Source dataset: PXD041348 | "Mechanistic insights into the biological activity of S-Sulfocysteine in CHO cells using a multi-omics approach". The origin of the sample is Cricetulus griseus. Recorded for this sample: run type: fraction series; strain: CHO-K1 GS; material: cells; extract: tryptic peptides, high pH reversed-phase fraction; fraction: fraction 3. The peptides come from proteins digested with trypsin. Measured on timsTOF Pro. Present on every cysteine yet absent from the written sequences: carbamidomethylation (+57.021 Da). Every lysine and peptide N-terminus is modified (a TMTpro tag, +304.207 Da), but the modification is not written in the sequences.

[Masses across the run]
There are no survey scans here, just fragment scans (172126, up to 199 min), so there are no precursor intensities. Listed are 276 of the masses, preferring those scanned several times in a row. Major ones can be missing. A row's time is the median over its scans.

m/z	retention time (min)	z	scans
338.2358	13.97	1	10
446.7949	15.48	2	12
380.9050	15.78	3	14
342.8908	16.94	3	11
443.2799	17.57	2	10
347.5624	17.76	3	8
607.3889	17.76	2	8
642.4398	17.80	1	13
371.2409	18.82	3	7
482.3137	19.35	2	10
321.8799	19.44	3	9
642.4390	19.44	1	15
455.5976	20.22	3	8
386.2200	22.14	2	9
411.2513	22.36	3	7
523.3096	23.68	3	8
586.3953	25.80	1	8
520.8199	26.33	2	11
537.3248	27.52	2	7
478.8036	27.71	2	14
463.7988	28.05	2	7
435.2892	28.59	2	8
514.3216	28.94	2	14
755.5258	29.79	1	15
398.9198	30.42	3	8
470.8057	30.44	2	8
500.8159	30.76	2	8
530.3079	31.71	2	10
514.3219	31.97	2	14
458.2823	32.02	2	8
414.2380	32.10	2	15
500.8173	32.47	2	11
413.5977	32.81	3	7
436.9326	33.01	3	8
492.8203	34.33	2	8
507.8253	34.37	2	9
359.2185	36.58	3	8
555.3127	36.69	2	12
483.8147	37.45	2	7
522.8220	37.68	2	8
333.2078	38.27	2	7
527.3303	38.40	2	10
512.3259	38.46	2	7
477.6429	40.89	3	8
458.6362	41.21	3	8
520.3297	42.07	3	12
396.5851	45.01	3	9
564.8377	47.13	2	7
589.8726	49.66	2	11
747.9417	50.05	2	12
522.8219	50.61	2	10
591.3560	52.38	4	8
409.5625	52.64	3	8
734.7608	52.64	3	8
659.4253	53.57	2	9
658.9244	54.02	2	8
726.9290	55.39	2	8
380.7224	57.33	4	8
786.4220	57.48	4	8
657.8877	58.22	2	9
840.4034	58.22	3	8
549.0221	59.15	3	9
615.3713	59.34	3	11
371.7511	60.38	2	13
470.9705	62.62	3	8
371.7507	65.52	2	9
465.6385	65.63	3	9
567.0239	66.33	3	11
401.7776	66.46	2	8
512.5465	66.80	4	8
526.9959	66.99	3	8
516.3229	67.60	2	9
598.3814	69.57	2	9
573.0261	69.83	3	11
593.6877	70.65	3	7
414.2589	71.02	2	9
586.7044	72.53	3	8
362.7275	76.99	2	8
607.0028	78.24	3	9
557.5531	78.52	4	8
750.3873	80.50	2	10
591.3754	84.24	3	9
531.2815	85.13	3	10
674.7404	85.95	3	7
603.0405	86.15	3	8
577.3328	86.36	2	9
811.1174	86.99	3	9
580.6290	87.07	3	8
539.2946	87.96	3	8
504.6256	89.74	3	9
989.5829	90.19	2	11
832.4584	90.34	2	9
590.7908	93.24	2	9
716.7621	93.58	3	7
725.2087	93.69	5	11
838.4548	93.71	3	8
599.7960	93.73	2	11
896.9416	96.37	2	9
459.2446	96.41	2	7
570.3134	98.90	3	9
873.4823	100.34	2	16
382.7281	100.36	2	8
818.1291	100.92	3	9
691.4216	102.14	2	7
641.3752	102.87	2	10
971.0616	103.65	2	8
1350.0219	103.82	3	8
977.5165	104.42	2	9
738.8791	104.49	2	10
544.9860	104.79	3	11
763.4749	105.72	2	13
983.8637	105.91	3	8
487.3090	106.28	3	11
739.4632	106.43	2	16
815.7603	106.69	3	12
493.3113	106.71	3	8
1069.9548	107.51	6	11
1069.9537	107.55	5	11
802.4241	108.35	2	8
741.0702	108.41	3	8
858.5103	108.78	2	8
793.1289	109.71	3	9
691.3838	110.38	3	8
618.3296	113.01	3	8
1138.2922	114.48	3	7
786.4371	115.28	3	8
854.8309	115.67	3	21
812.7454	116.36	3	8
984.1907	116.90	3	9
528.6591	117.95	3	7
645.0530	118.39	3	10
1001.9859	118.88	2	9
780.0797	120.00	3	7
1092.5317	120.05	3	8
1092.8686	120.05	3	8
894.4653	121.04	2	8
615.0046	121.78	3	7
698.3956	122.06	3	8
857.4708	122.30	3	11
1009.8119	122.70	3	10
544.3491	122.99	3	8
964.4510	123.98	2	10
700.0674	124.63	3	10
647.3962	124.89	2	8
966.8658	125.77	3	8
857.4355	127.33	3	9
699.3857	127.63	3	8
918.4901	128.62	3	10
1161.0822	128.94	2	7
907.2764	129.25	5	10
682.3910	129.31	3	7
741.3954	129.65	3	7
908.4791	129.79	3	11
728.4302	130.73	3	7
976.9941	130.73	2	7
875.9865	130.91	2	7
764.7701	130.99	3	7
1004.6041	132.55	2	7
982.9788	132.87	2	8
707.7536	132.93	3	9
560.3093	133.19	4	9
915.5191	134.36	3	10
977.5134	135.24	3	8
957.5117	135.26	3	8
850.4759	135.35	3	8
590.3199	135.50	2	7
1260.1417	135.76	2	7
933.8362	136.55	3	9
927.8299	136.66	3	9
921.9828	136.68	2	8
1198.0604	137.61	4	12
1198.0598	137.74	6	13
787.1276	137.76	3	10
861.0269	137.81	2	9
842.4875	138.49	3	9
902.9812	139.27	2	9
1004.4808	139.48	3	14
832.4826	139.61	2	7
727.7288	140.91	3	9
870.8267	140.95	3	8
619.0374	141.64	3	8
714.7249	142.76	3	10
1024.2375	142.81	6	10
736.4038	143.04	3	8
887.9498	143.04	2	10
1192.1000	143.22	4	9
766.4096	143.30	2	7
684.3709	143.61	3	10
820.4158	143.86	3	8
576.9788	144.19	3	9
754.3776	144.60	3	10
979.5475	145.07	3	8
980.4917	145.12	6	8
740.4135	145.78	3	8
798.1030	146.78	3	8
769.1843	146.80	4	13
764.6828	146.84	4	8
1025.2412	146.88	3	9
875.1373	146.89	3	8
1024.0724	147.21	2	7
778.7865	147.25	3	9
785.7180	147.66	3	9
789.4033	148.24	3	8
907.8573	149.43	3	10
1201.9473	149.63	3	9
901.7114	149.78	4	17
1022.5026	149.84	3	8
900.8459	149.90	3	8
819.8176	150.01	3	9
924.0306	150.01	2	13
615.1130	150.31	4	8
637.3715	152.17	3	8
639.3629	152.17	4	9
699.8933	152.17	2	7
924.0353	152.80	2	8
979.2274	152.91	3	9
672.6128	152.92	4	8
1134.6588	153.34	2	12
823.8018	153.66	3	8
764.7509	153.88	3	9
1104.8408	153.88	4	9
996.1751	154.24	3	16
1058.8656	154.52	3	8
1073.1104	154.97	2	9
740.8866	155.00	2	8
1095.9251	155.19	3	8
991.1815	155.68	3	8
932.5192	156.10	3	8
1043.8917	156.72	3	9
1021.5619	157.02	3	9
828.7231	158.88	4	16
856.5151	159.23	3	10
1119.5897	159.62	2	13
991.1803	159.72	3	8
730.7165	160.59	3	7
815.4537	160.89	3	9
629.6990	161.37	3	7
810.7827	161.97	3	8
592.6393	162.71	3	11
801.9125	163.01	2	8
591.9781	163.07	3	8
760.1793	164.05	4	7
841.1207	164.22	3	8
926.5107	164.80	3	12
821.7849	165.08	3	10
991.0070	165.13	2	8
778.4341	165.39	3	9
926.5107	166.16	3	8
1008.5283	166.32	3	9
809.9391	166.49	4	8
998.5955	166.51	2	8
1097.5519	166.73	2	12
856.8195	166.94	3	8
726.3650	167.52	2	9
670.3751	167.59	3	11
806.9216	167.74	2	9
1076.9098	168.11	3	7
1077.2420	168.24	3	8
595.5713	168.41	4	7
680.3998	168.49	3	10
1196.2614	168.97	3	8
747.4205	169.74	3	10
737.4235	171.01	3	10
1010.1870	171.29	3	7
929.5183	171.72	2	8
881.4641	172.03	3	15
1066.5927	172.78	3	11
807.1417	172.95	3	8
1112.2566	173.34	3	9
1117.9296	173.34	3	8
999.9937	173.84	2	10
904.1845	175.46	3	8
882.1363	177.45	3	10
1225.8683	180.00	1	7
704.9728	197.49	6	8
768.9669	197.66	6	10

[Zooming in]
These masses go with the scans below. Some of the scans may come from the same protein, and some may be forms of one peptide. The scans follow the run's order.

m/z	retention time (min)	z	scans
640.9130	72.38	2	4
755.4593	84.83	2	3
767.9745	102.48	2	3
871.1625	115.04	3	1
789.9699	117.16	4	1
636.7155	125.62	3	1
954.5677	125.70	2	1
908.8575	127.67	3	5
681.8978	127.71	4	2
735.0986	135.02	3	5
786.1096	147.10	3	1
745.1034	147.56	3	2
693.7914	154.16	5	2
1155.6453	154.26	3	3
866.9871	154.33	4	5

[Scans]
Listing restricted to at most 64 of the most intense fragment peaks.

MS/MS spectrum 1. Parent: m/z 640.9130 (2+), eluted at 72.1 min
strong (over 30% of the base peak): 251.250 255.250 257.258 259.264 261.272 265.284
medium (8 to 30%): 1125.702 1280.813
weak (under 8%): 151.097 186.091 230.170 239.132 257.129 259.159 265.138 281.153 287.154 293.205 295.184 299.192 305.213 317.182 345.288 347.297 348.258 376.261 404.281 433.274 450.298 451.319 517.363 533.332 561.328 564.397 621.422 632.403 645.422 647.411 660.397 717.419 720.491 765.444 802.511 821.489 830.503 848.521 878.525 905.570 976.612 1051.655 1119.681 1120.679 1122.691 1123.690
Interpreted peaks: y1 +K at 451.32; y2 +L at 564.40; y3 +G at 621.42; y4 +V at 720.49; y6 +GQ at 905.57; b2 +AG at 433.27; b3 +Q at 561.33; b4 +V at 660.40; b5 +G at 717.42; b6 +L at 830.50; a1 at 348.26; a3 at 533.33; a6 at 802.51; p-NH3²⁺ at 632.40; p at 1280.81; intact tag at 305.21
Proposed sequence: AGQVGLK [high]
From: Protein AHNAK2 isoform X2 (Ahnak2, A0A9J7FZR3)

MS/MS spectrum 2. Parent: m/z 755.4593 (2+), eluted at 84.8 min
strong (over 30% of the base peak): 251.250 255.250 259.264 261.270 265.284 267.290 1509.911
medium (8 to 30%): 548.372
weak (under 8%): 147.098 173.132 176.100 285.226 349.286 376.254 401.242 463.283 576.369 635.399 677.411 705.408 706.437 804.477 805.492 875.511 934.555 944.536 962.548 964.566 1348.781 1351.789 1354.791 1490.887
Interpreted peaks: y2 +PK at 548.37; y3 +S at 635.40; y4 +A at 706.44; y6 +EV at 934.56; b1 +A at 376.25; b2 +S at 463.28; b3 +L at 576.37; b4 +E at 705.41; b5 +V at 804.48; b6 +A at 875.51; b7 +S at 962.55; b7-H2O at 944.54; a4 at 677.41; p at 1509.91
Proposed sequence: ASLEVASPK [high]
From: Protein AHNAK2 isoform X2 (Ahnak2, A0A9J7FZR3)

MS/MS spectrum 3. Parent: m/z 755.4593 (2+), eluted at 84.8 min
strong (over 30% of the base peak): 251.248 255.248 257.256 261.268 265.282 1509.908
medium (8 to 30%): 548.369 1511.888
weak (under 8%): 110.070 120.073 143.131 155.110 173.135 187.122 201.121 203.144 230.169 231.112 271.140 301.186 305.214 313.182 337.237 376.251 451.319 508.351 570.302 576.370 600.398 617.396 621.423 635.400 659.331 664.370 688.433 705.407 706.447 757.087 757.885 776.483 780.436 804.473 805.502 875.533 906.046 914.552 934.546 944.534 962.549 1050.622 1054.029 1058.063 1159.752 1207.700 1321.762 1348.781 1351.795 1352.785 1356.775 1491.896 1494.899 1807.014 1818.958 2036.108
Same precursor as scan 2 and at about the same time. Shared peaks include that scan's b3, b4, b5, b7, y2, y3, y4 and y6.
Interpreted peaks: y1 +K at 451.32; y2 +P at 548.37; y3 +S at 635.40; y4 +A at 706.45; y5 +V at 805.50; y6 +E at 934.55; b1 +A at 376.25; b3 +SL at 576.37; b4 +E at 705.41; b5 +V at 804.47; b6 +A at 875.53; b7 +S at 962.55; y3-H2O at 617.40; y4-H2O at 688.43; b7-H2O at 944.53; a5 at 776.48; p at 1509.91; intact tag at 305.21
Proposed sequence: ASLEVASPK [high]
From: Protein AHNAK2 isoform X2 (Ahnak2, A0A9J7FZR3)

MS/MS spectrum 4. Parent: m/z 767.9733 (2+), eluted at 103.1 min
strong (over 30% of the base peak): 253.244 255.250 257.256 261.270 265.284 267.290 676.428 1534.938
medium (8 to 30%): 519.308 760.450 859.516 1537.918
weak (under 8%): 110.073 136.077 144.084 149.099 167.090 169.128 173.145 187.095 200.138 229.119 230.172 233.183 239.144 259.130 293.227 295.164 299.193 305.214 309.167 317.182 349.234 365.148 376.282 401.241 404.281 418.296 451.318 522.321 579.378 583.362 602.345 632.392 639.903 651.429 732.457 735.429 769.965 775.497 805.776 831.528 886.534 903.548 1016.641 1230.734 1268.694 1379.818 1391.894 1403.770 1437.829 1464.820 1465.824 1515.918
Interpreted peaks: y1 +K at 451.32; y3 +GA at 579.38; y4 +P at 676.43; y5 +V at 775.50; y6 +Q at 903.55; y7 +I at 1016.64; b1 +V at 404.28; b2 +D at 519.31; b3 +I at 632.39; b4 +Q at 760.45; b5 +V at 859.52; y6-NH3 at 886.53; a4 at 732.46; a5 at 831.53; p at 1534.94; intact tag at 305.21
Proposed sequence: VDIQVPGAK [very high]
From: Protein AHNAK2 isoform X2 (Ahnak2, A0A9J7FZR3)

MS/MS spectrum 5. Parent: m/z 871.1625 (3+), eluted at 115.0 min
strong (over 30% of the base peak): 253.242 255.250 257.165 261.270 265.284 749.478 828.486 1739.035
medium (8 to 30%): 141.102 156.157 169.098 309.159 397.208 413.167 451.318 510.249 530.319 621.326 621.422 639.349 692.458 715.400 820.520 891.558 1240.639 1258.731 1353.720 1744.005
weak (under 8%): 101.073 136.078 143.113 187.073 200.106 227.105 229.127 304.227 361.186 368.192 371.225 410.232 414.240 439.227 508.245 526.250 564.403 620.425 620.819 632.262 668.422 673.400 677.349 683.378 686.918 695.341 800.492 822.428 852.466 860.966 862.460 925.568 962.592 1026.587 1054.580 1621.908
Interpreted peaks: y1 +K at 451.32; y2 +I at 564.40; y3 +G at 621.42; y4 +A at 692.46; y5 +G at 749.48; y6 +A at 820.52; y7 +A at 891.56; y8 +A at 962.59; y11 +PAQ at 1258.73; b2 +PQ at 530.32; b4 +GQ at 715.40; b5 +L at 828.49; b7 +PE at 1054.58; b9 +GE at 1240.64; b10 +L at 1353.72; a5 at 800.49; a7 at 1026.59; int PAQA at 368.19; int LPEG at 397.21; int PEGE at 413.17; int PAQAA at 439.23; int PEGEL at 526.25
Proposed sequence: PQGQLPEGELPAQAAAGAGIK [very high]
From: Protein AHNAK2 isoform X2 (Ahnak2, A0A9J7FZR3)

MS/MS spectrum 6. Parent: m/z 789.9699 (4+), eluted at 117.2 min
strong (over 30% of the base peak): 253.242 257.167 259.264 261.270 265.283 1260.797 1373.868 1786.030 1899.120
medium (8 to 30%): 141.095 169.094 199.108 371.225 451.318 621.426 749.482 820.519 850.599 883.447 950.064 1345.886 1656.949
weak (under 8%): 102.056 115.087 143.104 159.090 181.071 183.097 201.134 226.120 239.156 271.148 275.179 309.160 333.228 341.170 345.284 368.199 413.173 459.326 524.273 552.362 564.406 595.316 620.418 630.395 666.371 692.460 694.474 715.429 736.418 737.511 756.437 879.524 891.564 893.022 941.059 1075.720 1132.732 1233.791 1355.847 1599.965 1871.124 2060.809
Compared with scan 5, this peptide measures about 545.38 Da heavier. Recurring here: scan 5's y1, y2, y3, y4, y5, y6 and y7. Shifted by that mass: that scan's b2 to 1075.72 (b4 here), b4 to 1260.80 (b6 here), b5 to 1373.87 (b7 here), b7 to 1599.97 (b9 here), b9 to 1786.03 (b11 here).
Interpreted peaks: y1 +K at 451.32; y2 +I at 564.41; y3 +G at 621.43; y4 +A at 692.46; y5 +G at 749.48; y6 +A at 820.52; y7 +A at 891.56; b1 +K at 737.51; b2 +L at 850.60; b4 +PQ at 1075.72; b5 +G at 1132.73; b6 +Q at 1260.80; b7 +L at 1373.87; b9 +PE at 1599.97; b11 +GE at 1786.03; b12 +L at 1899.12; b12²⁺ at 950.06; b7-H2O at 1355.85; b12-H2O²⁺ at 941.06; a7 at 1345.89; a12 at 1871.12; Imm-E at 102.06
Proposed sequence: KLPQGQLPEGELPAQAAAGAGIK [very high]
From: Protein AHNAK2 isoform X2 (Ahnak2, A0A9J7FZR3)

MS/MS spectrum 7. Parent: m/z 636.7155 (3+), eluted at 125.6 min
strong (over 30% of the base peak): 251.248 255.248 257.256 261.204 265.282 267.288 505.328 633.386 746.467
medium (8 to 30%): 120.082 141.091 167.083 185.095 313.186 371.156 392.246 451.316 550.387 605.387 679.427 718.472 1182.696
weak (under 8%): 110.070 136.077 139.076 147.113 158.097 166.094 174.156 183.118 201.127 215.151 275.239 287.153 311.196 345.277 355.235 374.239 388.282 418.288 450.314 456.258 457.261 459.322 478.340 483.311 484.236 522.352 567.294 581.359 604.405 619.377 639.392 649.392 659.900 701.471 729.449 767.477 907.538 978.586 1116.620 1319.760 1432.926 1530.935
Interpreted peaks: y1 +K at 451.32; y2 +V at 550.39; y3 +E at 679.43; y5 +DL at 907.54; y6 +A at 978.59; b1 +S at 392.25; b2 +I at 505.33; b3 +Q at 633.39; b4 +L at 746.47; b8 at 1116.62; b4-NH3 at 729.45; a3 at 605.39; a4 at 718.47; int IQL at 355.24; int PSAD at 371.16; int PSADL at 484.24
Proposed sequence: SIQLPSADLEVK [very high]
From: Protein AHNAK2 isoform X2 (Ahnak2, A0A9J7FZR3)

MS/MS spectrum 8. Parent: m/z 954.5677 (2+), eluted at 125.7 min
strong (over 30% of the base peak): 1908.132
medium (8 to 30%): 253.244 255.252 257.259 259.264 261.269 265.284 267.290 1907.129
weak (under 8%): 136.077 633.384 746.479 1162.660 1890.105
Interpreted peaks: y8 at 1162.66; b3 +SIQ at 633.38; b4 +L at 746.48; p at 1908.13
Proposed sequence: SIQLPSADLEVK [low]
From: Protein AHNAK2 isoform X2 (Ahnak2, A0A9J7FZR3), if the peptide is right

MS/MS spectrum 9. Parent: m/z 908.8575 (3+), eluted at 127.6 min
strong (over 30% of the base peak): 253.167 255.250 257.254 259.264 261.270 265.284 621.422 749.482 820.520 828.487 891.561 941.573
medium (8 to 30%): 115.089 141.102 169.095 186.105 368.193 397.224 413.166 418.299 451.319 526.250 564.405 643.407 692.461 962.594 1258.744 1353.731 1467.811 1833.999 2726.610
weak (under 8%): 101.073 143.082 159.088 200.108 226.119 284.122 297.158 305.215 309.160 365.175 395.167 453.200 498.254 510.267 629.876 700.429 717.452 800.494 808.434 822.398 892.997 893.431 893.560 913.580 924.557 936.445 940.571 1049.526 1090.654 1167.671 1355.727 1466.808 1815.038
Compared with scan 5, the neutral mass is about 113.09 Da heavier. The peaks in common include scan 5's y2, y3, y4, y5, y6, y7, y8 and y11. Moved by the same mass: that scan's b2 to 643.41 (b3 here), b4 to 828.49 (b5 here), b5 to 941.57 (b6 here), b7 to 1167.67 (b8 here), b9 to 1353.73 (b10 here).
Interpreted peaks: y1 +K at 451.32; y2 +I at 564.41; y3 +G at 621.42; y4 +A at 692.46; y5 +G at 749.48; y6 +A at 820.52; y7 +A at 891.56; y8 +A at 962.59; y9 +Q at 1090.65; y11 +PA at 1258.74; y11²⁺ at 629.88; b1 +L at 418.30; b3 +PQ at 643.41; b4 +G at 700.43; b5 +Q at 828.49; b6 +L at 941.57; b8 +PE at 1167.67; b10 +GE at 1353.73; b11 +L at 1466.81; b15 at 1834.00; a5 at 800.49; a6 at 913.58; int PA-CO at 141.10; int AA at 143.08; int PA at 169.10; int PQ at 226.12; int PEG at 284.12; int PAQ at 297.16; int PAQA at 368.19; int PEGE at 413.17; int PAQAAA at 510.27; int PEGEL at 526.25; intact tag at 305.22
Proposed sequence: LPQGQLPEGELPAQAAAGAGIK [very high]
From: Protein AHNAK2 isoform X2 (Ahnak2, A0A9J7FZR3)

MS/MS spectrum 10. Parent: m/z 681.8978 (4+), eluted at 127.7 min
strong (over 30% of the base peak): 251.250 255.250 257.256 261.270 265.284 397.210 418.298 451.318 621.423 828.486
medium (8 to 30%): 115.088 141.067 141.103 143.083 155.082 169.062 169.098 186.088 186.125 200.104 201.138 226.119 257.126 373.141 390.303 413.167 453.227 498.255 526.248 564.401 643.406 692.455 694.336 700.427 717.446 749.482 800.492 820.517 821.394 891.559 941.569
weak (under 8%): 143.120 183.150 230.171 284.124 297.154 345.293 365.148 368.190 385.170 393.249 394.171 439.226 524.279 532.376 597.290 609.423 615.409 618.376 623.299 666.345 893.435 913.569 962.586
Same neutral mass as scan 9, in a different charge state and at about the same time. Shared peaks include that scan's y1, y2, y3, y4, y5, y6, y7 and y8.
Interpreted peaks: y1 +K at 451.32; y2 +I at 564.40; y3 +G at 621.42; y4 +A at 692.46; y5 +G at 749.48; y6 +A at 820.52; y7 +A at 891.56; y8 +A at 962.59; b1 +L at 418.30; b3 +PQ at 643.41; b4 +G at 700.43; b5 +Q at 828.49; b6 +L at 941.57; a1 at 390.30; a3 at 615.41; a5 at 800.49; a6 at 913.57; int GAG at 186.09; int AAG at 200.10; int PEG at 284.12; int PAQ at 297.15; int PAQA at 368.19; int PEGE at 413.17; int PAQAA at 439.23; int PQGQL at 524.28; int PEGEL at 526.25; int PEGELP at 623.30
Proposed sequence: LPQGQLPEGELPAQAAAGAGIK [very high]
From: Protein AHNAK2 isoform X2 (Ahnak2, A0A9J7FZR3)

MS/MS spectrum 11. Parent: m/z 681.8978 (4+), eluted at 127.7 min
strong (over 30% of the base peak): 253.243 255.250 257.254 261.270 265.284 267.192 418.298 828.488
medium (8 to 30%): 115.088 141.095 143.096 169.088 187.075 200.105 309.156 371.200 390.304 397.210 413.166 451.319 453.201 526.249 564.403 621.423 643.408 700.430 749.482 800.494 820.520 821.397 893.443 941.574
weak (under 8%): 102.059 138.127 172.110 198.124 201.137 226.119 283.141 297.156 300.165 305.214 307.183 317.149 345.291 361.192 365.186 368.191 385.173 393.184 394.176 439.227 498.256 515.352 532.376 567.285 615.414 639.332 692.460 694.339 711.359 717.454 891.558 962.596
The same precursor as scan 10 and at about the same time. Recurring here: scan 10's y1, y2, y3, y4, y5, y6, y7 and y8.
Interpreted peaks: y1 +K at 451.32; y2 +I at 564.40; y3 +G at 621.42; y4 +A at 692.46; y5 +G at 749.48; y6 +A at 820.52; y7 +A at 891.56; y8 +A at 962.60; b1 +L at 418.30; b2 +P at 515.35; b3 +Q at 643.41; b4 +G at 700.43; b5 +Q at 828.49; b6 +L at 941.57; a1 at 390.30; a3 at 615.41; a5 at 800.49; int PQG at 283.14; int PAQ at 297.16; int PAQA at 368.19; int LPEG at 397.21; int PEGE at 413.17; int PAQAA at 439.23; int PEGEL at 526.25; intact tag at 305.21
Proposed sequence: LPQGQLPEGELPAQAAAGAGIK [very high]
From: Protein AHNAK2 isoform X2 (Ahnak2, A0A9J7FZR3)

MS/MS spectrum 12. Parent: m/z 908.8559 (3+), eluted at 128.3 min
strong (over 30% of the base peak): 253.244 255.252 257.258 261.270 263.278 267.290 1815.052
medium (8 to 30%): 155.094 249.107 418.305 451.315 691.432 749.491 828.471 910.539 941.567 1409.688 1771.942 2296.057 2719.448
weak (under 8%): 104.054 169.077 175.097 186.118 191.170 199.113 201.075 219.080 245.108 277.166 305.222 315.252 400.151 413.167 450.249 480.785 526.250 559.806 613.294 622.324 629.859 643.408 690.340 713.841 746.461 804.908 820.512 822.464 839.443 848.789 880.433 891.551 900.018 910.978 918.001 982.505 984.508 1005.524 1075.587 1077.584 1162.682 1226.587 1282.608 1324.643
Same precursor as scan 9. Recurring here: scan 9's b1, b3, b5, b6, y1, y5, y6 and y7.
Interpreted peaks: y1 +K at 451.32; y5 at 749.49; y6 +A at 820.51; y7 +A at 891.55; y11²⁺ at 629.86; b1 +L at 418.31; b3 +PQ at 643.41; b5 +GQ at 828.47; b6 +L at 941.57
Proposed sequence: LPQGQLPEGELPAQAAAGAGIK [high]
From: Protein AHNAK2 isoform X2 (Ahnak2, A0A9J7FZR3)

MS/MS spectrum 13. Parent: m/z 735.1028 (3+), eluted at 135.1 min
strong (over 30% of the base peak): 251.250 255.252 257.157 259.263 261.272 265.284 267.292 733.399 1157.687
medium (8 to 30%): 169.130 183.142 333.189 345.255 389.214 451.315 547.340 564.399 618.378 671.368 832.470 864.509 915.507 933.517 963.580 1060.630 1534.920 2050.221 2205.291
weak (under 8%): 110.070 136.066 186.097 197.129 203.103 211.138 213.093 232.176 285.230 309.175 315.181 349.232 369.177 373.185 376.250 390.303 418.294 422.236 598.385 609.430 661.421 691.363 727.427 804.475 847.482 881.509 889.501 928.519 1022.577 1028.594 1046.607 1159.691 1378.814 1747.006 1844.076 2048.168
Interpreted peaks: y1 +K at 451.32; y2 +L at 564.40; y5 +QGD at 864.51; y6 +V at 963.58; y7 +P at 1060.63; y8 +P at 1157.69; b1 +L at 418.29; b2 +E at 547.34; b3 +A at 618.38; b4 +D at 733.40; b5 +V at 832.47; b6 +T at 933.52; b7 +L at 1046.61; y3-H2O at 661.42; y5-NH3 at 847.48; y11-NH3²⁺ at 727.43; b6-H2O at 915.51; b7-H2O at 1028.59; a1 at 390.30; a5 at 804.48; int PPVQ at 422.24
Proposed sequence: LEADVTLPPVQGDLK [very high]
From: Protein AHNAK2 isoform X2 (Ahnak2, A0A9J7FZR3)

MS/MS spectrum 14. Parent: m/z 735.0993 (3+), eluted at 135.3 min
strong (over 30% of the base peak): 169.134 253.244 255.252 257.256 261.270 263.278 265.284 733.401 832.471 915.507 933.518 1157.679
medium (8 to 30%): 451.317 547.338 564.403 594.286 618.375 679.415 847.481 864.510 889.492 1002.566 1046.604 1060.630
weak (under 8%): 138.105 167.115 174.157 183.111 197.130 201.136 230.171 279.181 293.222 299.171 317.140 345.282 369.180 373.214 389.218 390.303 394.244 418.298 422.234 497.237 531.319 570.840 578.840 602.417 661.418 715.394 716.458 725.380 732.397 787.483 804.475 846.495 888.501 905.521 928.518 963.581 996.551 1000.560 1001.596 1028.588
The same precursor as scan 13 and at about the same time. Shared peaks include scan 13's b6, b7, y1, y2, y5, y6, y7 and y8.
Interpreted peaks: y1 +K at 451.32; y2 +L at 564.40; y5 +QGD at 864.51; y6 +V at 963.58; y7 +P at 1060.63; y8 +P at 1157.68; b1 +L at 418.30; b2 +E at 547.34; b3 +A at 618.38; b4 +D at 733.40; b5 +V at 832.47; b6 +T at 933.52; b7 +L at 1046.60; y3-H2O at 661.42; y5-H2O at 846.50; y5-NH3 at 847.48; b4-H2O at 715.39; b6-H2O at 915.51; b7-H2O at 1028.59; a1 at 390.30; a5 at 804.48; a6 at 905.52; int PVQGD at 497.24; int PPVQGD at 594.29
Proposed sequence: LEADVTLPPVQGDLK [very high]
From: Protein AHNAK2 isoform X2 (Ahnak2, A0A9J7FZR3)

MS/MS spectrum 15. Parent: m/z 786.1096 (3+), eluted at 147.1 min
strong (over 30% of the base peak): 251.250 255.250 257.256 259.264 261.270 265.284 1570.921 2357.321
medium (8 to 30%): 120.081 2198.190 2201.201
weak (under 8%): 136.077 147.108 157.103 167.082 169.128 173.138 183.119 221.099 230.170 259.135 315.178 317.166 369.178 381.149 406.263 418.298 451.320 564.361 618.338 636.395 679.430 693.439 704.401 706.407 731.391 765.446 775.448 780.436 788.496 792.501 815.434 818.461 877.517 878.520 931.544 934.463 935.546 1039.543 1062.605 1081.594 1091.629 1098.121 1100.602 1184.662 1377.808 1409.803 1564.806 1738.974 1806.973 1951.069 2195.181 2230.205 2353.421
Interpreted peaks: y1 +K at 451.32; y3 +EV at 679.43; y4 +L at 792.50; y8 at 1184.66; y13 at 1738.97; y15 +PD at 1951.07; b1 +T at 406.26; b3 +PD at 618.34; b5 +LS at 818.46; b6 +I at 931.54; b12 at 1564.81; b14 +LE at 1806.97; y10-H2O²⁺ at 704.40; b11-H2O at 1409.80; p-NH3³⁺ at 780.44
Proposed sequence: TPDLSIQLPSADLEVK, carrying a sodium ion in place of a proton (+21.982 Da) at an undetermined site [low]
From: Protein AHNAK2 isoform X2 (Ahnak2, A0A9J7FZR3), if the peptide is right

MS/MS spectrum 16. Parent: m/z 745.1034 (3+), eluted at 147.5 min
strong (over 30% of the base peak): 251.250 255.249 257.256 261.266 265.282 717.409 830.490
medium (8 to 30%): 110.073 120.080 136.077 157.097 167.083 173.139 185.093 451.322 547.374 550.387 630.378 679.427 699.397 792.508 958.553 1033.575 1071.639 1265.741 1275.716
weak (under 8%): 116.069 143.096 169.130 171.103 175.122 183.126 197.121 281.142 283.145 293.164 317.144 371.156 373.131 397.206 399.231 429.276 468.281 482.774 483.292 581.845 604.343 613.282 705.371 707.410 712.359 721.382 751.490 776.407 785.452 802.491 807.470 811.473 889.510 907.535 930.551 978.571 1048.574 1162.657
Compared with scan 7, this peptide measures about 325.16 Da heavier. Recurring here: scan 7's y1, y2, y3, y5 and y6. Moved by the same mass: scan 7's b1 to 717.41 (b4 here), b2 to 830.49 (b5 here), b3 to 958.55 (b6 here), b4 to 1071.64 (b7 here).
Interpreted peaks: y1 +K at 451.32; y2 +V at 550.39; y3 +E at 679.43; y4 +L at 792.51; y5 +D at 907.54; y6 +A at 978.57; y8 +PS at 1162.66; y8²⁺ at 581.85; b3 +PDL at 630.38; b4 +S at 717.41; b5 +I at 830.49; b6 +Q at 958.55; b7 +L at 1071.64; y7-NH3 at 1048.57; b4-H2O at 699.40; a6 at 930.55; int PSAD at 371.16; int PSADLE at 613.28
Proposed sequence: PDLSIQLPSADLEVK [very high]
From: Protein AHNAK2 isoform X2 (Ahnak2, A0A9J7FZR3)

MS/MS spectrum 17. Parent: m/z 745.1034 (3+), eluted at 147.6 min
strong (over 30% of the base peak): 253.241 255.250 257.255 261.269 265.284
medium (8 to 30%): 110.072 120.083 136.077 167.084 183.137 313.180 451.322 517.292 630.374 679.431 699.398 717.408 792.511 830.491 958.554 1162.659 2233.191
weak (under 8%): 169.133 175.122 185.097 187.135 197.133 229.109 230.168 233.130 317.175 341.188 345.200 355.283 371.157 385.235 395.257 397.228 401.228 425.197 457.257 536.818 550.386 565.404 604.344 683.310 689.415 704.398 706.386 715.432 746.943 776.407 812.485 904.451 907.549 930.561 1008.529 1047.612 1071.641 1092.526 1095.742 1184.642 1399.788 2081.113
Same precursor as scan 16 and at about the same time. Shared peaks include scan 16's b6, b7, y1, y2, y3, y4, y5 and y8.
Interpreted peaks: y1 +K at 451.32; y2 +V at 550.39; y3 +E at 679.43; y4 +L at 792.51; y5 +D at 907.55; y8 +PSA at 1162.66; b2 +PD at 517.29; b3 +L at 630.37; b4 +S at 717.41; b5 +I at 830.49; b6 +Q at 958.55; b7 +L at 1071.64; y7-H2O at 1047.61; b4-H2O at 699.40; b5-H2O at 812.49; a4 at 689.42; a6 at 930.56; int PSAD at 371.16
Proposed sequence: PDLSIQLPSADLEVK [very high]
From: Protein AHNAK2 isoform X2 (Ahnak2, A0A9J7FZR3)

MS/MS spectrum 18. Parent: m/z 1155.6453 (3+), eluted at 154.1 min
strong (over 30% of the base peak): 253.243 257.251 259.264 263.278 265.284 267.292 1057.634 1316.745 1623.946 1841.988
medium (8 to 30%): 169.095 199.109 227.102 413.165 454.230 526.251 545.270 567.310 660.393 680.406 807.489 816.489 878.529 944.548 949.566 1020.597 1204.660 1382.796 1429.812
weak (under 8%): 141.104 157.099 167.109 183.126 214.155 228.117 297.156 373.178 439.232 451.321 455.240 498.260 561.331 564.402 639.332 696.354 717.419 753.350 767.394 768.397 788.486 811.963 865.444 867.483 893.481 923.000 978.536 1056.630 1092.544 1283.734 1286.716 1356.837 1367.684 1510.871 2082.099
Interpreted peaks: y1 +K at 451.32; y2 +L at 564.40; y5 +GAD at 807.49; y6 +A at 878.53; y7 +A at 949.57; y8 +A at 1020.60; y11 +PAQ at 1316.75; y12 +L at 1429.81; y16 at 1841.99; y21²⁺ at 1204.66; b3 +AGQ at 561.33; b4 +V at 660.39; b5 +G at 717.42; b6 +V at 816.49; b7 +Q at 944.55; b8 +L at 1057.63; b10 +PE at 1283.73; b11 +V at 1382.80; b12 +Q at 1510.87; b13 +L at 1623.95; int VG at 157.10; int PE-CO at 199.11; int PE at 227.10; int PAQ at 297.16; int PEGE at 413.17; int PAQAA at 439.23; int PEVQ at 454.23; int PEGEL at 526.25; int PEVQL at 567.31
Proposed sequence: AGQVGVQLPEVQLPEGELPAQAAAGADLK [very high]
From: Protein AHNAK2 isoform X2 (Ahnak2, A0A9J7FZR3)

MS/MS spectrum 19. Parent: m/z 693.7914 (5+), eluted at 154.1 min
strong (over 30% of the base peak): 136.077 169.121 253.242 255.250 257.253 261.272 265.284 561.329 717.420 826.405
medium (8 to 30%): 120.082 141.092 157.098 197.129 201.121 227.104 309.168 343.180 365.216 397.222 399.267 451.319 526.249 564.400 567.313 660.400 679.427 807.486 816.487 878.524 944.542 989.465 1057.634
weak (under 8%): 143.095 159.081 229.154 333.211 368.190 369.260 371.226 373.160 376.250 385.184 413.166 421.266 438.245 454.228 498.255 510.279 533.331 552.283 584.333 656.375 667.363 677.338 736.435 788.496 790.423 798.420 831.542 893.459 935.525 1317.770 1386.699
Same neutral mass as scan 18, at another charge and at about the same time. The peaks in common include scan 18's b5, b6, b7, b8, y1, y2, y5 and y6.
Interpreted peaks: y1 +K at 451.32; y2 +L at 564.40; y3 +D at 679.43; y5 +GA at 807.49; y6 +A at 878.52; b1 +A at 376.25; b3 +GQ at 561.33; b4 +V at 660.40; b5 +G at 717.42; b6 +V at 816.49; b7 +Q at 944.54; b8 +L at 1057.63; a3 at 533.33; a6 at 788.50
Proposed sequence: AGQVGVQLPEVQLPEGELPAQAAAGADLK [high]
From: Protein AHNAK2 isoform X2 (Ahnak2, A0A9J7FZR3)

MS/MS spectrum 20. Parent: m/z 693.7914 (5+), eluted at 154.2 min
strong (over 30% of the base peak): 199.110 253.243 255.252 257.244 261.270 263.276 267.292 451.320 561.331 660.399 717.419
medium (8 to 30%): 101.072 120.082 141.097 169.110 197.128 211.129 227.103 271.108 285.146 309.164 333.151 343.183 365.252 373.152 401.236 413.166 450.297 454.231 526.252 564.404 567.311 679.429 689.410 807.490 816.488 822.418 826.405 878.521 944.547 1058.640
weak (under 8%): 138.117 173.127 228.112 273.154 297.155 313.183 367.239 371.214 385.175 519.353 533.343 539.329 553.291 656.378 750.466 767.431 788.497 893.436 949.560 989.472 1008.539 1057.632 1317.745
Same precursor as scan 19 and at about the same time. Recurring here: that scan's b6, b7, b8, y1, y2, y3, y5 and y6.
Interpreted peaks: y1 +K at 451.32; y2 +L at 564.40; y3 +D at 679.43; y4 +A at 750.47; y5 +G at 807.49; y6 +A at 878.52; y7 +A at 949.56; b3 +AGQ at 561.33; b4 +V at 660.40; b5 +G at 717.42; b6 +V at 816.49; b7 +Q at 944.55; b8 +L at 1057.63; a6 at 788.50; int PAQ at 297.16; int PEGE at 413.17; int PEVQ at 454.23; int PEGEL at 526.25; int PEVQL at 567.31; Imm-Q at 101.07; b8 isotope at 1058.64
Proposed sequence: AGQVGVQLPEVQLPEGELPAQAAAGADLK [high]
From: Protein AHNAK2 isoform X2 (Ahnak2, A0A9J7FZR3)

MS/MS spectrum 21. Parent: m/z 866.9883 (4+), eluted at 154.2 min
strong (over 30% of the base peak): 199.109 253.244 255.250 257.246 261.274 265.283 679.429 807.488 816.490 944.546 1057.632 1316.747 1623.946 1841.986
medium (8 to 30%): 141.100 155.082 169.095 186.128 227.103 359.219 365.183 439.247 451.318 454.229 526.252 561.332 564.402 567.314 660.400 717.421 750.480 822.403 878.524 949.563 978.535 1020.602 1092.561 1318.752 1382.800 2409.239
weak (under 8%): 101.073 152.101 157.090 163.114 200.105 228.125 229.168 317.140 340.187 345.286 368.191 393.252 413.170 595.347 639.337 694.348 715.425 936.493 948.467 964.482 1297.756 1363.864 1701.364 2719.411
The same neutral mass as scan 19, in a different charge state and at about the same time. Recurring here: scan 19's b6, b7, b8, y1, y2, y3, y5 and y6.
Interpreted peaks: y1 +K at 451.32; y2 +L at 564.40; y3 +D at 679.43; y5 +GA at 807.49; y6 +A at 878.52; y7 +A at 949.56; y8 +A at 1020.60; y11 +PAQ at 1316.75; y12²⁺ +L at 715.43; y16 at 1841.99; b3 +AGQ at 561.33; b4 +V at 660.40; b5 +G at 717.42; b6 +V at 816.49; b7 +Q at 944.55; b8 +L at 1057.63; b11 +PEV at 1382.80; b13 +QL at 1623.95; int PE-CO at 199.11; int AQ at 200.11; int PE at 227.10; int LPE at 340.19; int PAQA at 368.19; int PEVQ at 454.23; int PEGEL at 526.25; int PEVQL at 567.31
Proposed sequence: AGQVGVQLPEVQLPEGELPAQAAAGADLK [very high]
From: Protein AHNAK2 isoform X2 (Ahnak2, A0A9J7FZR3)

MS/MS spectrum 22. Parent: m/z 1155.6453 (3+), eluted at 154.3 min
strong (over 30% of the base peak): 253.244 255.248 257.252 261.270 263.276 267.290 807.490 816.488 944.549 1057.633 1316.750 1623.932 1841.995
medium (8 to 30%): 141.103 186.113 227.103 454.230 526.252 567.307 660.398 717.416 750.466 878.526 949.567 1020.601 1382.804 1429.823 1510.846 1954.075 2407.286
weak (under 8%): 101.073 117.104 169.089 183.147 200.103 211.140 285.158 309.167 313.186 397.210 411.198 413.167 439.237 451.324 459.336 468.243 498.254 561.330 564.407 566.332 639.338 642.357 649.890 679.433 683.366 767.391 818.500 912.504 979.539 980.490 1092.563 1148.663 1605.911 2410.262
Same precursor as scan 18 and at about the same time. The peaks in common include scan 18's y2, y5, y6, y7, y8, y11, y12 and y16.
Interpreted peaks: y1 +K at 451.32; y2 +L at 564.41; y3 +D at 679.43; y4 +A at 750.47; y5 +G at 807.49; y6 +A at 878.53; y7 +A at 949.57; y8 +A at 1020.60; y9 +Q at 1148.66; y11 +PA at 1316.75; y12 +L at 1429.82; y16 at 1842.00; b3 +AGQ at 561.33; b4 +V at 660.40; b5 +G at 717.42; b6 +V at 816.49; b7 +Q at 944.55; b8 +L at 1057.63; b11 +PEV at 1382.80; b12 +Q at 1510.85; b13 +L at 1623.93; y16-H2O²⁺ at 912.50; b13-H2O at 1605.91; int AQ at 200.10; int PE at 227.10; int GQV at 285.16; int LPEG at 397.21; int PEGE at 413.17; int PEVQ at 454.23; int QLPE at 468.24; int PEGEL at 526.25
Proposed sequence: AGQVGVQLPEVQLPEGELPAQAAAGADLK [very high]
From: Protein AHNAK2 isoform X2 (Ahnak2, A0A9J7FZR3)

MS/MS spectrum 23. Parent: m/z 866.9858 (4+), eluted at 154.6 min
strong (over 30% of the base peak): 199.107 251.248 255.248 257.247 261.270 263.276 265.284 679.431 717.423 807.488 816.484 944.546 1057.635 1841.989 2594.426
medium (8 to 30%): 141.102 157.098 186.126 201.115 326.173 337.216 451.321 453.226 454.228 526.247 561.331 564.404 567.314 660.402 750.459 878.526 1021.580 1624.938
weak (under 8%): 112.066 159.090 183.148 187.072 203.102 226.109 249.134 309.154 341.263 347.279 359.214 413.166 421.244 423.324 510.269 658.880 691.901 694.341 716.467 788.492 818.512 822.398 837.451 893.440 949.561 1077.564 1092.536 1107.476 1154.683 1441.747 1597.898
The same neutral mass as scan 18, at another charge and at about the same time. Recurring here: that scan's b7, b8, y1, y2, y5, y6, y7 and y16.
Interpreted peaks: y1 +K at 451.32; y2 +L at 564.40; y3 +D at 679.43; y4 +A at 750.46; y5 +G at 807.49; y6 +A at 878.53; y7 +A at 949.56; y11²⁺ at 658.88; y16 at 1841.99; b3 +AGQ at 561.33; b4 +V at 660.40; b5 +G at 717.42; b6 +V at 816.48; b7 +Q at 944.55; b8 +L at 1057.64; b9 +P at 1154.68; y14-H2O at 1597.90; a6 at 788.49; int PEV at 326.17; int PEGE at 413.17; int PEVQ at 454.23; int PAQAAA at 510.27; int PEGEL at 526.25; int PEVQL at 567.31
Proposed sequence: AGQVGVQLPEVQLPEGELPAQAAAGADLK [very high]
From: Protein AHNAK2 isoform X2 (Ahnak2, A0A9J7FZR3)

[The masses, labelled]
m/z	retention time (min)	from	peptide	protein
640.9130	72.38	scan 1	AGQVGLK	Ahnak2
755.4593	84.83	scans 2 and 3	ASLEVASPK	Ahnak2
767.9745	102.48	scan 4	VDIQVPGAK	Ahnak2
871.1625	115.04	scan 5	PQGQLPEGELPAQAAAGAGIK	Ahnak2
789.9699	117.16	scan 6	KLPQGQLPEGELPAQAAAGAGIK	Ahnak2
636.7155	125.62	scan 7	SIQLPSADLEVK	Ahnak2
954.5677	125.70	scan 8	SIQLPSADLEVK (uncertain)	Ahnak2, if the peptide is right
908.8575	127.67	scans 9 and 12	LPQGQLPEGELPAQAAAGAGIK	Ahnak2
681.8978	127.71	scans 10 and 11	LPQGQLPEGELPAQAAAGAGIK	Ahnak2
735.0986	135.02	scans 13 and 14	LEADVTLPPVQGDLK	Ahnak2
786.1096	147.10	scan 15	TPDLSIQLPSADLEVK plus a sodium ion in place of a proton (+21.982 Da), site not determined (only a guess)	Ahnak2, if the peptide is right
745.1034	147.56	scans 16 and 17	PDLSIQLPSADLEVK	Ahnak2
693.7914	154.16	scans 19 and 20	AGQVGVQLPEVQLPEGELPAQAAAGADLK	Ahnak2
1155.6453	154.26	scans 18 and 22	AGQVGVQLPEVQLPEGELPAQAAAGADLK	Ahnak2
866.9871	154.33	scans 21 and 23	AGQVGVQLPEVQLPEGELPAQAAAGADLK	Ahnak2

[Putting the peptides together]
- Scans 1, 2, 3, 4, 5, 6, 7, 9, 10, 11, 12, 13, 14, 16, 17, 18, 19, 20, 21, 22 and 23: 10 peptides of Protein AHNAK2 isoform X2 (Ahnak2, A0A9J7FZR3). These scans cover residues 841-884, 937-945, 986-1009 and 1026-1054 of its 6223 residues. Scans 8 and 15 may belong here too.